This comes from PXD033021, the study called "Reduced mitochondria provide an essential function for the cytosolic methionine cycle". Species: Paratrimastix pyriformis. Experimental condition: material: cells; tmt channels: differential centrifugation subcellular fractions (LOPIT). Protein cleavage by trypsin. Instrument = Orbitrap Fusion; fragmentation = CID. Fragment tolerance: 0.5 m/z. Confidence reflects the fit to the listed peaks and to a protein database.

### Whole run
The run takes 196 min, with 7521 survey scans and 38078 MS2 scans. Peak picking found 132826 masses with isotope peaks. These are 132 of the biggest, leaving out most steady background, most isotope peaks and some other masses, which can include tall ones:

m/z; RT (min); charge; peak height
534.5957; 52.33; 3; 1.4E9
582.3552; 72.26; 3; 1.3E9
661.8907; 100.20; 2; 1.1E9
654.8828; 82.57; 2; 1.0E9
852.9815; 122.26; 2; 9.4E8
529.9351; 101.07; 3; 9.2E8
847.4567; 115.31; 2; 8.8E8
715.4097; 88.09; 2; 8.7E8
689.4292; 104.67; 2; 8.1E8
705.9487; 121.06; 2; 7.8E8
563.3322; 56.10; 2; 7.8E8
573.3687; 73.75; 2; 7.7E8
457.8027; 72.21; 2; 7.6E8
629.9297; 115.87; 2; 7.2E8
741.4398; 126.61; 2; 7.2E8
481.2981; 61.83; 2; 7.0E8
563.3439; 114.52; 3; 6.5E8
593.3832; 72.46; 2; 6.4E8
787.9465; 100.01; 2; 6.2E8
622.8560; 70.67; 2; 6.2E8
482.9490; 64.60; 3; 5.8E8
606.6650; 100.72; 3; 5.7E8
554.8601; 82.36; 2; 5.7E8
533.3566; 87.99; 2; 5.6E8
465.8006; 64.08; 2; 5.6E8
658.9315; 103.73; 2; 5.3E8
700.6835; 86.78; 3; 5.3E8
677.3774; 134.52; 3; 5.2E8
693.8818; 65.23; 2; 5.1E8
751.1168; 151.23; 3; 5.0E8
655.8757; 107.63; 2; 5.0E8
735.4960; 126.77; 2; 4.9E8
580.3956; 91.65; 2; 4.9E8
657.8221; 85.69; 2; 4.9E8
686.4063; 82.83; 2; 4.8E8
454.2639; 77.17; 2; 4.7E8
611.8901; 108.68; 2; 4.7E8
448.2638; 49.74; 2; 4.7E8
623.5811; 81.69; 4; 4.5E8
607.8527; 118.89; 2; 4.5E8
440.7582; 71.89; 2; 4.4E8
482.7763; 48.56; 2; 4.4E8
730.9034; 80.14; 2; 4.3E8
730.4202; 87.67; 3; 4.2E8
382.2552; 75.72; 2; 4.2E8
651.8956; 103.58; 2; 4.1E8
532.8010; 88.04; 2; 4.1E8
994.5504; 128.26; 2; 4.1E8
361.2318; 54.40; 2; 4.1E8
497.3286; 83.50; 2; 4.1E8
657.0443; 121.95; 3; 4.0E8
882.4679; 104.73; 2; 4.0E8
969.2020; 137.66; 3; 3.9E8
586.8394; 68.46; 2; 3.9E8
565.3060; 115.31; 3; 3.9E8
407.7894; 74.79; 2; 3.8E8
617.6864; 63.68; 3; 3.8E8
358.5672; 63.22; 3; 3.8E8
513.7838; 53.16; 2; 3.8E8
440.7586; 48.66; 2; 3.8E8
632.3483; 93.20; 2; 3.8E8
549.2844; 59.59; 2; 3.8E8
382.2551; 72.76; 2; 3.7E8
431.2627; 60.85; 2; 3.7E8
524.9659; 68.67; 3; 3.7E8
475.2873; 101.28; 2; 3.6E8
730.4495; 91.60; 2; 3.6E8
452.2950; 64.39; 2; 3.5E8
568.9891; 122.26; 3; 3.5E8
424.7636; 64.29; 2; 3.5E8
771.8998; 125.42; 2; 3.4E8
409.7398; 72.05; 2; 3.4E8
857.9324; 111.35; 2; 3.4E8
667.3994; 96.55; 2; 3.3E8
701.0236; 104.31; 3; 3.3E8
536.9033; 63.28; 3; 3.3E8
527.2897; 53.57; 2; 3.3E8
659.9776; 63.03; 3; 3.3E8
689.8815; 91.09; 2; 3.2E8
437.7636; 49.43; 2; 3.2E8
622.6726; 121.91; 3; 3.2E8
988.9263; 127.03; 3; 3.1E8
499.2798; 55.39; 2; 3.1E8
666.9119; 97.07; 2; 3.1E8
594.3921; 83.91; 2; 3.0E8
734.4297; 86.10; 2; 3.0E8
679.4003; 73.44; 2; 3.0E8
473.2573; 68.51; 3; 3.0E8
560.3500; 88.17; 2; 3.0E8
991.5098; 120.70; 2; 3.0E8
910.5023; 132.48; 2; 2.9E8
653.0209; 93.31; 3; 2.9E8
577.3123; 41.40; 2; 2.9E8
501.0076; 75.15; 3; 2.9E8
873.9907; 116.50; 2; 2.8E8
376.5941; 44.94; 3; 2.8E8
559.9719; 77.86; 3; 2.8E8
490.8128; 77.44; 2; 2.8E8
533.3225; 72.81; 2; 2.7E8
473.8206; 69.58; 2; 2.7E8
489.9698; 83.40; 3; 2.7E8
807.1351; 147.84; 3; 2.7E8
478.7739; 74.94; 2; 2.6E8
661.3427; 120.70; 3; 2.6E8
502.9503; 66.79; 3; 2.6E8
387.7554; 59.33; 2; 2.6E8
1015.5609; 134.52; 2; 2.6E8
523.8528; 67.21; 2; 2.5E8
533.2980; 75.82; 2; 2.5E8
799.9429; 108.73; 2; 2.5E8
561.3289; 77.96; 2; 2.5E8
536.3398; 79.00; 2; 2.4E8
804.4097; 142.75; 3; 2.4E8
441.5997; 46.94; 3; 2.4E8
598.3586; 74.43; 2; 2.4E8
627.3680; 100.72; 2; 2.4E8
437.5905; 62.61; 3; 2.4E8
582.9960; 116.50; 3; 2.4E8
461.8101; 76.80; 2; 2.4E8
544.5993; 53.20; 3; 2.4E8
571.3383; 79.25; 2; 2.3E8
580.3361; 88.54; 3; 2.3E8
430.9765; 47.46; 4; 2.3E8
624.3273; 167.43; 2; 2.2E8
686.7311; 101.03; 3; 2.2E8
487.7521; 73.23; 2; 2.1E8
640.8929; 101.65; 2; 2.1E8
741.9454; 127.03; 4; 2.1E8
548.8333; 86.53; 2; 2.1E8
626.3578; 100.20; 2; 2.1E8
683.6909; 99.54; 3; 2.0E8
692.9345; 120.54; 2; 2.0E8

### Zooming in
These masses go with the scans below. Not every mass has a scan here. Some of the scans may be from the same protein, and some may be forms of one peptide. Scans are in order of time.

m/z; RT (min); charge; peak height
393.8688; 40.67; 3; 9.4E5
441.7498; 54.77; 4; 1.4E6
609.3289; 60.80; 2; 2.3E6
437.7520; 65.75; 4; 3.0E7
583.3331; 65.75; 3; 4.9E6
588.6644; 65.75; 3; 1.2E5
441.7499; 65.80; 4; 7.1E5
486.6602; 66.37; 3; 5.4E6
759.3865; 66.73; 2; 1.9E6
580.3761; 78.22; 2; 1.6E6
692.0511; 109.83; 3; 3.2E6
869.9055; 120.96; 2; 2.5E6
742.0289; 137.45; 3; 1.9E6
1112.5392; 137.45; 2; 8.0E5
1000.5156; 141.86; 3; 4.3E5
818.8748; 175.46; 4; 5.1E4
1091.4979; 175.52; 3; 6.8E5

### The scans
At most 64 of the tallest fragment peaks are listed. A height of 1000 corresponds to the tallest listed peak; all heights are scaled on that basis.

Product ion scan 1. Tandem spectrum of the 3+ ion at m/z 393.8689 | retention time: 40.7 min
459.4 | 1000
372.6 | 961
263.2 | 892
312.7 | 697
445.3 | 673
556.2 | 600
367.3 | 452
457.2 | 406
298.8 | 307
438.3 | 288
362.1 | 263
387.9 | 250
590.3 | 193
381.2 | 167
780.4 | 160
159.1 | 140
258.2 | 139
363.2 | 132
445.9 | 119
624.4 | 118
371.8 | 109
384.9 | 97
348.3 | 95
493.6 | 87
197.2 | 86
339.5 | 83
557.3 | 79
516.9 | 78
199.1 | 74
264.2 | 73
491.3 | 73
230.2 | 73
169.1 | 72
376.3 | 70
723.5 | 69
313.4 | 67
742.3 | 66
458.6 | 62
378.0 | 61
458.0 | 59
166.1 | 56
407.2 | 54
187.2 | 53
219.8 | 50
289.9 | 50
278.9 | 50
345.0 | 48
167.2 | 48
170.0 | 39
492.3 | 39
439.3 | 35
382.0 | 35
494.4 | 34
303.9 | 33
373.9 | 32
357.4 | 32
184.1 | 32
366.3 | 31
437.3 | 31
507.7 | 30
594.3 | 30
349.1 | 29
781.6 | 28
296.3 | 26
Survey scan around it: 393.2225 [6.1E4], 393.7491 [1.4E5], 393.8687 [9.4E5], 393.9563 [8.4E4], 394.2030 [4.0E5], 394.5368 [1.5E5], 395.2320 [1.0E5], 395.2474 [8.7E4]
Peak identities: 166.1 y(1) +M[+15.9949]; 263.2 y(2) +P; 457.2 y(4) +GH; 556.2 y(5) +V; 742.3 y(6) +W; 371.8 y(6)++; 407.2 y(7)++ +A; 367.3 b(1) +[+229.1629]-H; 438.3 b(2) +A; 624.4 b(3) +W; 312.7 b(3)++; 723.5 b(4) +V; 362.1 b(4)++; 780.4 b(5) +G; 459.4 b(6)++ +H; 387.9 parent-H2O+++; 159.1 imm W; 439.3 b(2) isotope; 458.0 y(4) isotope; 557.3 y(5) isotope; 781.6 b(5) isotope
Call: [+229.1629]-HAWVGHPM[+15.9949]
P(correct): 99%
Alternative assignments: none
Protein: Thiol-disulfide oxidoreductase ResA (PAPYR_6216, A0ABQ8UIR7)

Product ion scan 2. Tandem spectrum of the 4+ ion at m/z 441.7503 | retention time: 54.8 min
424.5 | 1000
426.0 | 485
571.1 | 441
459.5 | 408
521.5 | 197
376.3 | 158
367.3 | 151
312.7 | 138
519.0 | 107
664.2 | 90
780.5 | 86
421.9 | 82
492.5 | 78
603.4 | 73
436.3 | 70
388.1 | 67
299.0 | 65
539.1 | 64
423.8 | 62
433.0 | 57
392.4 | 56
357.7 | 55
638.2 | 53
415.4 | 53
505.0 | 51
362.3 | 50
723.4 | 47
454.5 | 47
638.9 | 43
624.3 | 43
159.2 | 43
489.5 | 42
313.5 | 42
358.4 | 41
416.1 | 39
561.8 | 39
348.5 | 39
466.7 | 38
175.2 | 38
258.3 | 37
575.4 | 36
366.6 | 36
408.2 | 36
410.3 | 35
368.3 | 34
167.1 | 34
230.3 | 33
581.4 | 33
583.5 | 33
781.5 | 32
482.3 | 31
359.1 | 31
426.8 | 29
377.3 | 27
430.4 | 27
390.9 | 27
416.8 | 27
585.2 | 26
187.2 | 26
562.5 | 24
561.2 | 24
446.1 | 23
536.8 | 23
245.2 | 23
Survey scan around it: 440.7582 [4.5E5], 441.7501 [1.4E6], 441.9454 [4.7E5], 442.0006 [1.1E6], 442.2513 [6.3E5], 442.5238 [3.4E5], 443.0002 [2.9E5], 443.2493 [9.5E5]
Against scan 1, this peptide measures about 584.39 Da heavier. Shared peaks include scan 1's b(1), b(3), b(3)++, b(4), b(5) and b(6)++. Moved by the same mass, divided by the ion's charge: that scan's y(6)++ to 664.2 (y(9)++ here).
Peak identities: 376.3 y(1) +K[+229.1629]; 489.5 y(2) +L; 603.4 y(3) +N; 424.5 y(5)++ +PM[+15.9949]; 521.5 y(7)++ +GH; 571.1 y(8)++ +V; 664.2 y(9)++ +W; 367.3 b(1) +[+229.1629]-H; 624.3 b(3) +AW; 312.7 b(3)++; 723.4 b(4) +V; 780.5 b(5) +G; 459.5 b(6)++ +H; 426.0 b(9)+++ +PM[+15.9949]N; 410.3 a(2); 159.2 imm W; 368.3 b(1) isotope; 377.3 y(1) isotope; 781.5 b(5) isotope
Call: [+229.1629]-HAWVGHPM[+15.9949]NLK[+229.1629]
P(correct): 99%
Alternative assignments: none
Protein: Thiol-disulfide oxidoreductase ResA (PAPYR_6216, A0ABQ8UIR7)

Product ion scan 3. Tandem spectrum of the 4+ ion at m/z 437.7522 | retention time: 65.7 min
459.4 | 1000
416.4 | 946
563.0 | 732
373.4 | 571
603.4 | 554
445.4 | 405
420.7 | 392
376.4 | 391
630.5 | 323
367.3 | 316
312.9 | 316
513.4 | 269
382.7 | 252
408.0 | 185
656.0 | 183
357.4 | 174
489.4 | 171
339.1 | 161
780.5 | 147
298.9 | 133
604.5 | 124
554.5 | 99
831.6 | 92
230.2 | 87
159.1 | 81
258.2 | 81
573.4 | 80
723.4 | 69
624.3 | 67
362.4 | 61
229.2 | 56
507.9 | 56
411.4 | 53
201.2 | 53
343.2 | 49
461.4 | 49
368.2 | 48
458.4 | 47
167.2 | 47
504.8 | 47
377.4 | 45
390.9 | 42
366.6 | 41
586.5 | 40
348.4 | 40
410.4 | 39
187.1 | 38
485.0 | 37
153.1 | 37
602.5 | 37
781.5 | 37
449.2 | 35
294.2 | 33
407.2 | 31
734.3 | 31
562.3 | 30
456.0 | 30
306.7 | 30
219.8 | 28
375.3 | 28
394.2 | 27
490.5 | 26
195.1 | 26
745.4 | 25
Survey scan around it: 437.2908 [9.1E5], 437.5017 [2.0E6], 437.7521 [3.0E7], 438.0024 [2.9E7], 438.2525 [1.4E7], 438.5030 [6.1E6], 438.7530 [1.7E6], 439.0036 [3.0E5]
Against scan 2, this peptide measures about 15.99 Da lighter. Recurring here: scan 2's b(3), b(3)++, b(4), b(5), b(6)++, y(1), y(2) and y(3). Moved by the same mass, divided by the ion's charge: that scan's b(9)+++ to 420.7, y(5)++ to 416.4, y(7)++ to 513.4, y(8)++ to 563.0, y(9)++ to 656.0.
Peak identities: 376.4 y(1) +K[+229.1629]; 489.4 y(2) +L; 603.4 y(3) +N; 831.6 y(5) +PM; 416.4 y(5)++; 485.0 y(6)++ +H; 513.4 y(7)++ +G; 563.0 y(8)++ +V; 656.0 y(9)++ +W; 367.3 b(1) +[+229.1629]-H; 624.3 b(3) +AW; 312.9 b(3)++; 723.4 b(4) +V; 780.5 b(5) +G; 390.9 b(5)++; 459.4 b(6)++ +H; 507.9 b(7)++ +P; 573.4 b(8)++ +M; 382.7 b(8)+++; 630.5 b(9)++ +N; 420.7 b(9)+++; 408.0 y(5)-NH3++; 410.4 a(2); 339.1 b(7)+++ or a(1); 159.1 imm W; 368.2 b(1) isotope; 377.4 y(1) isotope; 490.5 y(2) isotope; 604.5 y(3) isotope; 781.5 b(5) isotope
Call: [+229.1629]-HAWVGHPMNLK[+229.1629]
P(correct): 99%
Alternative assignments: none
Protein: Thiol-disulfide oxidoreductase ResA (PAPYR_6216, A0ABQ8UIR7)

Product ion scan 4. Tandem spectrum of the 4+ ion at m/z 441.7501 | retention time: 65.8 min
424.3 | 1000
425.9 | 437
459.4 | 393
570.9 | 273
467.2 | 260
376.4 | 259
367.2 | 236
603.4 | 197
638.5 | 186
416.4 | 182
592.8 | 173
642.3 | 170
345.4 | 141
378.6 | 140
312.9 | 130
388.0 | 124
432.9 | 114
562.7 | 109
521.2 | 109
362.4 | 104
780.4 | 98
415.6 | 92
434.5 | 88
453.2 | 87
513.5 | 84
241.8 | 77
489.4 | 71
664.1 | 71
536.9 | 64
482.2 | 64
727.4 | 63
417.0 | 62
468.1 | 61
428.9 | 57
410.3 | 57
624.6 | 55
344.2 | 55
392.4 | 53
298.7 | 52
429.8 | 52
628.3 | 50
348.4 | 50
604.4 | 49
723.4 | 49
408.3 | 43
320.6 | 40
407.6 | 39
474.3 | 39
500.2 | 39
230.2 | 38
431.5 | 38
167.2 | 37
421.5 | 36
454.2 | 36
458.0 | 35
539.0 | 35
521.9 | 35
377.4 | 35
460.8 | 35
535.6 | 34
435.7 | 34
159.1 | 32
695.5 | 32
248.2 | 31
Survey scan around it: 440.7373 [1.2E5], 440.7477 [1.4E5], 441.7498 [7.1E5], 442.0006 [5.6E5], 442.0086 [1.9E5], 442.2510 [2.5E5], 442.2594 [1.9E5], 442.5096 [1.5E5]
The same precursor as scan 2, but 11 min later. Recurring here: that scan's b(6)++, b(9)+++, y(1), y(2), y(3), y(5)++, y(7)++ and y(8)++.
Peak identities: 376.4 y(1) +K[+229.1629]; 489.4 y(2) +L; 603.4 y(3) +N; 424.3 y(5)++ +PM[+15.9949]; 521.2 y(7)++ +GH; 570.9 y(8)++ +V; 367.2 b(1) +[+229.1629]-H; 312.9 b(3)++ +AW; 723.4 b(4) +V; 362.4 b(4)++; 780.4 b(5) +G; 459.4 b(6)++ +H; 388.0 b(8)+++ +PM[+15.9949]; 638.5 b(9)++ +N; 425.9 b(9)+++; 410.3 a(2); 159.1 imm W; 377.4 y(1) isotope; 604.4 y(3) isotope
Call: [+229.1629]-HAWVGHPM[+15.9949]NLK[+229.1629]
P(correct): 99%
Alternative assignments: none
Protein: Thiol-disulfide oxidoreductase ResA (PAPYR_6216, A0ABQ8UIR7)

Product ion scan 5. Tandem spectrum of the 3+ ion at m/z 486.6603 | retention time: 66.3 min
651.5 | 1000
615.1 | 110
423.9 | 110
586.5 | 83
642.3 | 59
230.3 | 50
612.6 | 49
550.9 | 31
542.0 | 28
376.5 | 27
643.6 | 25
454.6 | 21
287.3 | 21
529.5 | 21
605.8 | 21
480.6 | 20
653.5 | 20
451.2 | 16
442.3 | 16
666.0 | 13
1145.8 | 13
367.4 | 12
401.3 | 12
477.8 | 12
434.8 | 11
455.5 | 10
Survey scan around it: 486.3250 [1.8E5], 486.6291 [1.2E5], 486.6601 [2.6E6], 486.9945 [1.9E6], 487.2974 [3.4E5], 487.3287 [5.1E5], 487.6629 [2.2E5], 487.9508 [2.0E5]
Peak identities: 376.5 y(1) +K[+229.1629]; 423.9 y(3)++ +IK[+229.1629]; 586.5 y(6)++ +PVE; 287.3 b(1) +[+229.1629]-G; 612.6 b(4) +PVE; 542.0 b(6)++ +IK[+229.1629]
Call: [+229.1629]-GPVEIK[+229.1629]K[+229.1629]
P(correct): 98%
Alternative assignments: none
Protein: Thiol-disulfide oxidoreductase ResA (PAPYR_6216, A0ABQ8UIR7)

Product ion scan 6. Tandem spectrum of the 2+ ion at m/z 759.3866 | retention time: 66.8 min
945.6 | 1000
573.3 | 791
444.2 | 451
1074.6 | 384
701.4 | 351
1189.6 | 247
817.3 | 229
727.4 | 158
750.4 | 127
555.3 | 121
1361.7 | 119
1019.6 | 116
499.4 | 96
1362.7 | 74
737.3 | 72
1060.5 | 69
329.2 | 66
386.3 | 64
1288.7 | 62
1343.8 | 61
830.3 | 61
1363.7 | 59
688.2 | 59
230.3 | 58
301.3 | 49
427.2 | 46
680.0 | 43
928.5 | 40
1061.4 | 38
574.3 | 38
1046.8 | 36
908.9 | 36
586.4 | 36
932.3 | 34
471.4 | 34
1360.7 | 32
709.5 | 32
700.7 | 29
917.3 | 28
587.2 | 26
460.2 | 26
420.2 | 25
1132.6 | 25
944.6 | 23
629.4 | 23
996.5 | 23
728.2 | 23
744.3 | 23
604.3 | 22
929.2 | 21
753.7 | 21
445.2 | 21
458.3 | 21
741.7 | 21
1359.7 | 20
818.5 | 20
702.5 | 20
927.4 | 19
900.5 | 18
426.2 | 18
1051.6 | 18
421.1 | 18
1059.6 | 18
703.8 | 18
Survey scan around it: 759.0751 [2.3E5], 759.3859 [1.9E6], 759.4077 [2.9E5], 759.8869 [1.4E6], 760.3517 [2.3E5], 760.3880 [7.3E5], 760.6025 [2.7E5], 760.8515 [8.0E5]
Peak identities: 444.2 y(4); 573.3 y(5) +E; 817.3 y(7) +ED; 932.3 y(8) +D; 1019.6 y(9) +S; 1132.6 y(10) +I; 1189.6 y(11) +G; 386.3 b(2) +[+229.1629]-VG; 499.4 b(3) +I; 586.4 b(4) +S; 701.4 b(5) +D; 830.3 b(6) +E; 945.6 b(7) +D; 1074.6 b(8) +E; 1343.8 b(11) +PTA; 426.2 y(4)-H2O; 427.2 y(4)-NH3; 555.3 y(5)-H2O; 301.3 a(1); 471.4 a(3); 750.4 parent-H2O++; 445.2 y(4) isotope; 574.3 y(5) isotope; 702.5 b(5) isotope; 818.5 y(7) isotope
Call: [+229.1629]-VGISDEDEPTAR
P(correct): 99%
Alternative assignments: none
Protein: Thiol-disulfide oxidoreductase ResA (PAPYR_6216, A0ABQ8UIR7)

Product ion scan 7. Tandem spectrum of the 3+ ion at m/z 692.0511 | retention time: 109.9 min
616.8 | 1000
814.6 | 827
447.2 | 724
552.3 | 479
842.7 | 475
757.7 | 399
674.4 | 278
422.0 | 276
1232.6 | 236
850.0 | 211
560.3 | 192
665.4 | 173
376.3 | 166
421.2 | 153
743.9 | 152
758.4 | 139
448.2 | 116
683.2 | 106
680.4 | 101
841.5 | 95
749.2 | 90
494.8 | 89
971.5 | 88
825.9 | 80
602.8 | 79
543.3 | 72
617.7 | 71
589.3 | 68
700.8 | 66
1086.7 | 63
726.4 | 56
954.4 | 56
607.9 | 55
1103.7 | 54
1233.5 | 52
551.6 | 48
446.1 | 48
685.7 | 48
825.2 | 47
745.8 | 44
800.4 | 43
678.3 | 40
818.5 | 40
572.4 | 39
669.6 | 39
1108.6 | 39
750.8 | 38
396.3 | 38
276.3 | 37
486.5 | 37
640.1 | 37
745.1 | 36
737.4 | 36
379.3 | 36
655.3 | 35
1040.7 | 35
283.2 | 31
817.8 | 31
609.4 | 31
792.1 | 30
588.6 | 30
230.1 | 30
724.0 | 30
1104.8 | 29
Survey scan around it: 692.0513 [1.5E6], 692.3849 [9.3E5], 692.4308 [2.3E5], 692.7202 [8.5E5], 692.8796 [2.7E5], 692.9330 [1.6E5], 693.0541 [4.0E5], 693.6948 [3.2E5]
Peak identities: 376.3 y(1) +K[+229.1629]; 447.2 y(2) +A; 560.3 y(3) +I; 674.4 y(4) +N; 842.7 y(6) +PA; 422.0 y(6)++; 971.5 y(7) +E; 486.5 y(7)++; 1086.7 y(8) +D; 589.3 b(3) +[+229.1629]-FVI; 726.4 b(4) +H; 841.5 b(5) +D; 421.2 b(5)++; 494.8 b(6)++ +F; 1103.7 b(7) +D; 552.3 b(7)++; 1232.6 b(8) +E; 616.8 b(8)++; 665.4 b(9)++ +P; 700.8 b(10)++ +A; 757.7 b(11)++ +N; 814.6 b(12)++ +I; 448.2 y(2) isotope; 1104.8 b(7) isotope; 1233.5 b(8) isotope
Call: [+229.1629]-FVIHDFDEPANIAK[+229.1629]
P(correct): 99%
Alternative assignments: none
Protein: Hemicentin-1-like von Willebrand factor A domain-containing protein (PAPYR_484, A0ABQ8UXL6)

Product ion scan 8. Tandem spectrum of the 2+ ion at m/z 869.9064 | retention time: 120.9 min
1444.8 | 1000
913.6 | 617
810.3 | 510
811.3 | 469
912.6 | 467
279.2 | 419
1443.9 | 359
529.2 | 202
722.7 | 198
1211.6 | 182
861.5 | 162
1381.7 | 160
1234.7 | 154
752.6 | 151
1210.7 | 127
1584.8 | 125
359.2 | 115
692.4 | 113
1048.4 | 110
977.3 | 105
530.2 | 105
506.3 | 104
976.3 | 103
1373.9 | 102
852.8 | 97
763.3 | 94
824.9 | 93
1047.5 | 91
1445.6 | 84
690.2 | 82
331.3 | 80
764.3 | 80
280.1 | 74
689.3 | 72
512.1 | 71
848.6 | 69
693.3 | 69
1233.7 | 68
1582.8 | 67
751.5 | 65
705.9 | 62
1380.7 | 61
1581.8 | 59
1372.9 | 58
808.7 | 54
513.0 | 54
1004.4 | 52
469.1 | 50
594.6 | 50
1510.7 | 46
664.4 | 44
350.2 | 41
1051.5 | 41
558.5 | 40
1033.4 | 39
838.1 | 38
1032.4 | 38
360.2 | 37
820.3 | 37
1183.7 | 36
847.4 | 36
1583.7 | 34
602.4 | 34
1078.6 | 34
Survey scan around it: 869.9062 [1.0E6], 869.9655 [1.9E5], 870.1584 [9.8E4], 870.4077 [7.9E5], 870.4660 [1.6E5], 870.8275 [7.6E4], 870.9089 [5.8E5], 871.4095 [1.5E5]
Peak identities: 529.2 y(4); 689.3 y(5) +C[+57.0215]; 976.3 y(7) +TW; 1047.5 y(8) +A; 1380.7 y(10) +FW; 359.2 b(1) +[+229.1629]-E; 506.3 b(2) +F; 692.4 b(3) +W; 763.3 b(4) +A; 1210.7 b(7) +TWC[+57.0215]; 512.1 y(4)-NH3; 847.4 b(5)-NH3; 1032.4 b(6)-H2O; 1033.4 b(6)-NH3; 331.3 a(1); 664.4 a(3); 360.2 b(1) isotope
Call: [+229.1629]-EFWATWC[+57.0215]PPC[+57.0215]R
P(correct): 80%
Alternative assignments: something else 20%
Protein: Thiol-disulfide oxidoreductase ResA (PAPYR_6216, A0ABQ8UIR7), if the peptide is right

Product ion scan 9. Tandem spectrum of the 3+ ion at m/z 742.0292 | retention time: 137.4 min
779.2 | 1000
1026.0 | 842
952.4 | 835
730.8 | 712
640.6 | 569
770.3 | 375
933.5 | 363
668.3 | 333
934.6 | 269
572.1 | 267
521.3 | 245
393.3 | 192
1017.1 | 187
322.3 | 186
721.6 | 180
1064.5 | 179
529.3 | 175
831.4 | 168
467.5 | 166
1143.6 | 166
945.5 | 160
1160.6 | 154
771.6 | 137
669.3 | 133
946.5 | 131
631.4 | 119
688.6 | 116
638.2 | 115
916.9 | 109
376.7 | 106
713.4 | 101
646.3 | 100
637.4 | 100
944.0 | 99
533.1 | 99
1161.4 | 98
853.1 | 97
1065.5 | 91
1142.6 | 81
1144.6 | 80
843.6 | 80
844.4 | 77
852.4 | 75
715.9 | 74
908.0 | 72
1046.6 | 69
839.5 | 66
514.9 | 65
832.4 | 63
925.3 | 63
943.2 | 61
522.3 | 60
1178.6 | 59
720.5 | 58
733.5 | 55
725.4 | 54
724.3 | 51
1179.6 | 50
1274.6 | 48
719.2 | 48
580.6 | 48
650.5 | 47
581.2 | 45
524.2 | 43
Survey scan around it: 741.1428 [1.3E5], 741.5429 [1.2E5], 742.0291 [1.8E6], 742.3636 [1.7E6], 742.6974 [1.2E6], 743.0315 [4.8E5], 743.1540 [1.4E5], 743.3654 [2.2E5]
Peak identities: 393.3 y(3) +AFR; 521.3 y(4) +Q; 668.3 y(5) +F; 831.4 y(6) +Y; 945.5 y(7) +N; 1160.6 y(9) +NT; 646.3 y(10)++ +M; 529.3 b(3) +[+229.1629]-AID; 713.4 b(5) +PS; 770.3 b(6) +G; 933.5 b(7) +Y; 1064.5 b(8) +M; 533.1 b(8)++; 1178.6 b(9) +N; 640.6 b(10)++ +T; 779.2 b(12)++ +NY; 852.4 b(13)++ +F; 916.9 b(14)++ +Q; 952.4 b(15)++ +A; 514.9 y(8)-H2O++; 1274.6 y(10)-NH3; 637.4 y(10)-H2O++; 839.5 y(14)-H2O++; 631.4 b(10)-H2O++; 522.3 y(4) isotope; 669.3 y(5) isotope; 832.4 y(6) isotope; 934.6 b(7) isotope; 1065.5 b(8) isotope; 1161.4 y(9) isotope; 1179.6 b(9) isotope
Call: [+229.1629]-AIDPSGYMNTNYFQAFR
P(correct): 99%
Alternative assignments: none
Protein: Thiol-disulfide oxidoreductase ResA (PAPYR_6216, A0ABQ8UIR7)

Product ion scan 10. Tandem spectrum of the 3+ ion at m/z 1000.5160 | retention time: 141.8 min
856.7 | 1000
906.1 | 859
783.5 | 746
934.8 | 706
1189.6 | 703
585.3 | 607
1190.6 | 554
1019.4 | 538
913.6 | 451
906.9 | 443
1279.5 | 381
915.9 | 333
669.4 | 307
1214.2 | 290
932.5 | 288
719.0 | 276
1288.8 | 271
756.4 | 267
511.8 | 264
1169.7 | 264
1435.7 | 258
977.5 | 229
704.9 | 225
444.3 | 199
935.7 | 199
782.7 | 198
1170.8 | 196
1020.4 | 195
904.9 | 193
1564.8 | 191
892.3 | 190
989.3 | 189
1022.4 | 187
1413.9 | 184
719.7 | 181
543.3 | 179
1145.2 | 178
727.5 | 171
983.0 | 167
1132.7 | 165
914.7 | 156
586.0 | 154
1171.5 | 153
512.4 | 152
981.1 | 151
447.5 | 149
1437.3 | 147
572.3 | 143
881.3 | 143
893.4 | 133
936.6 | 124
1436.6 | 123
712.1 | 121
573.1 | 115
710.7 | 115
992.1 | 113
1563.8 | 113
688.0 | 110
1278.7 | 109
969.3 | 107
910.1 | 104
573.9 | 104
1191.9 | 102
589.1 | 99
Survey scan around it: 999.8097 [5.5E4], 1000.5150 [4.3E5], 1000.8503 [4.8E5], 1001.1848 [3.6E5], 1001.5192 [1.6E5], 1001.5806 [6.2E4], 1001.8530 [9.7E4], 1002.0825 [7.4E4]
Compared with scan 6, this peptide measures about 1481.77 Da heavier. Recurring here: scan 6's y(4), y(8), y(9), y(10) and y(11).
Peak identities: 444.3 y(4); 932.5 y(8); 1019.4 y(9) +S; 1132.7 y(10) +I; 1189.6 y(11) +G; 1288.8 y(12) +V; 1435.7 y(13) +F; 1563.8 y(14) +Q; 782.7 y(14)++; 915.9 y(17)++ +PAV; 572.3 b(3) +[+229.1629]-LTQ; 756.4 b(5) +LA; 447.5 b(6)++ +H; 511.8 b(7)++ +E; 1169.7 b(8) +F; 585.3 b(8)++; 669.4 b(10)++ +PA; 1564.8 b(12) +VQ; 856.7 b(13)++ +F; 906.1 b(14)++ +V; 934.8 b(15)++ +G; 1214.2 b(20)++; 1278.7 y(23)++ or b(21)++; 1020.4 y(9) isotope; 1170.8 b(8) isotope; 1190.6 y(11) isotope; 1436.6 y(13) isotope
Call: [+229.1629]-LTQLAHEFPAVQFVGISDEDEPTAR
P(correct): 99%
Alternative assignments: none
Protein: Thiol-disulfide oxidoreductase ResA (PAPYR_6216, A0ABQ8UIR7)

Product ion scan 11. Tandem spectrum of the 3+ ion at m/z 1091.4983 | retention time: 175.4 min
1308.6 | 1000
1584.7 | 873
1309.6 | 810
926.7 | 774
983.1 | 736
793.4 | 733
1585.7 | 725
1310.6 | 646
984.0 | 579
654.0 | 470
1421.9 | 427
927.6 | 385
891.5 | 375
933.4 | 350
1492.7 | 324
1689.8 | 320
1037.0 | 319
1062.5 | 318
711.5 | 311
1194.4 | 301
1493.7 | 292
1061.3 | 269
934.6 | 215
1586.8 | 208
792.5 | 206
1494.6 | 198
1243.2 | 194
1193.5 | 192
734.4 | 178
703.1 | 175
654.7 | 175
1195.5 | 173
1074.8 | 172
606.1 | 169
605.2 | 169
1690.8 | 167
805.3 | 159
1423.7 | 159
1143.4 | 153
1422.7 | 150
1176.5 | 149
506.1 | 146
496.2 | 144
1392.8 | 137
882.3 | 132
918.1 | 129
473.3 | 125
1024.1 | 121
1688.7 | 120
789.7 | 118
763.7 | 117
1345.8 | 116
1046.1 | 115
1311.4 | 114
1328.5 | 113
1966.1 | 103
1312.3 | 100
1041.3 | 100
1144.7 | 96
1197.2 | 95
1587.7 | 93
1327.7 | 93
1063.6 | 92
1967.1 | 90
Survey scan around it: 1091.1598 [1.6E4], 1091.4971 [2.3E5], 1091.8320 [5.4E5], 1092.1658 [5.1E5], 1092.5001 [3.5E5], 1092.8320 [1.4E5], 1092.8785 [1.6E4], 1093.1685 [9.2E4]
Peak identities: 1193.5 y(10); 1308.6 y(11) +D; 1492.7 y(13) +AI; 1688.7 y(15) +PV; 506.1 b(2) +[+229.1629]-EF; 734.4 b(4) +VE; 805.3 b(5) +A; 933.4 b(6) +Q; 654.0 b(10)++; 711.5 b(11)++ +D; 1584.7 b(12) +Y; 926.7 b(15)++ +PVA; 983.1 b(16)++ +I; 1176.5 y(10)-NH3; 1421.9 y(12) or b(11); 934.6 b(6) isotope; 1309.6 y(11) isotope; 1493.7 y(13) isotope; 1585.7 b(12) isotope
Call: [+229.1629]-EFVEAQGANMDYPVAIDPSGYMNTNYF
P(correct): 99%
Alternative assignments: none
Protein: Thiol-disulfide oxidoreductase ResA (PAPYR_6216, A0ABQ8UIR7)

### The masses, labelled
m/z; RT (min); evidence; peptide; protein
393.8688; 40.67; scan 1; [+229.1629]-HAWVGHPM[+15.9949]; Thiol-disulfide oxidoreductase ResA (A0ABQ8UIR7)
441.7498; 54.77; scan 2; [+229.1629]-HAWVGHPM[+15.9949]NLK[+229.1629]; Thiol-disulfide oxidoreductase ResA (A0ABQ8UIR7)
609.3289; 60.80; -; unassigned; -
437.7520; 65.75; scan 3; [+229.1629]-HAWVGHPMNLK[+229.1629]; Thiol-disulfide oxidoreductase ResA (A0ABQ8UIR7)
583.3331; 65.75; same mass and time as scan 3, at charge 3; [+229.1629]-HAWVGHPMNLK[+229.1629]; Thiol-disulfide oxidoreductase ResA (A0ABQ8UIR7)
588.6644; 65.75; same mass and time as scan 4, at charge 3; [+229.1629]-HAWVGHPM[+15.9949]NLK[+229.1629]; Thiol-disulfide oxidoreductase ResA (A0ABQ8UIR7)
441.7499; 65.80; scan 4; [+229.1629]-HAWVGHPM[+15.9949]NLK[+229.1629]; Thiol-disulfide oxidoreductase ResA (A0ABQ8UIR7)
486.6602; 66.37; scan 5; [+229.1629]-GPVEIK[+229.1629]K[+229.1629]; Thiol-disulfide oxidoreductase ResA (A0ABQ8UIR7)
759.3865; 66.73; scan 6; [+229.1629]-VGISDEDEPTAR; Thiol-disulfide oxidoreductase ResA (A0ABQ8UIR7)
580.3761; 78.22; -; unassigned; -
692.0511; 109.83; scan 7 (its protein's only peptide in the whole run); [+229.1629]-FVIHDFDEPANIAK[+229.1629]; Hemicentin-1-like von Willebrand factor A domain-containing protein (A0ABQ8UXL6) (rests on one peptide)
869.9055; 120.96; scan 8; [+229.1629]-EFWATWC[+57.0215]PPC[+57.0215]R (uncertain); Thiol-disulfide oxidoreductase ResA (A0ABQ8UIR7), if the peptide is right
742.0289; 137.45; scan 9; [+229.1629]-AIDPSGYMNTNYFQAFR; Thiol-disulfide oxidoreductase ResA (A0ABQ8UIR7)
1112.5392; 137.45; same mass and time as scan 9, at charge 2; [+229.1629]-AIDPSGYMNTNYFQAFR; Thiol-disulfide oxidoreductase ResA (A0ABQ8UIR7)
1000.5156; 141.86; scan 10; [+229.1629]-LTQLAHEFPAVQFVGISDEDEPTAR; Thiol-disulfide oxidoreductase ResA (A0ABQ8UIR7)
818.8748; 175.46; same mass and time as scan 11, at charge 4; [+229.1629]-EFVEAQGANMDYPVAIDPSGYMNTNYF; Thiol-disulfide oxidoreductase ResA (A0ABQ8UIR7)
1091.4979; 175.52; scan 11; [+229.1629]-EFVEAQGANMDYPVAIDPSGYMNTNYF; Thiol-disulfide oxidoreductase ResA (A0ABQ8UIR7)

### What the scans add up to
- Scans 1, 2, 3, 4, 5, 6, 9, 10 and 11: 7 peptides of Thiol-disulfide oxidoreductase ResA (PAPYR_6216, A0ABQ8UIR7). These scans cover residues 138-144, 167-222 and 238-248 of its 877 residues. Scan 8 may belong here too.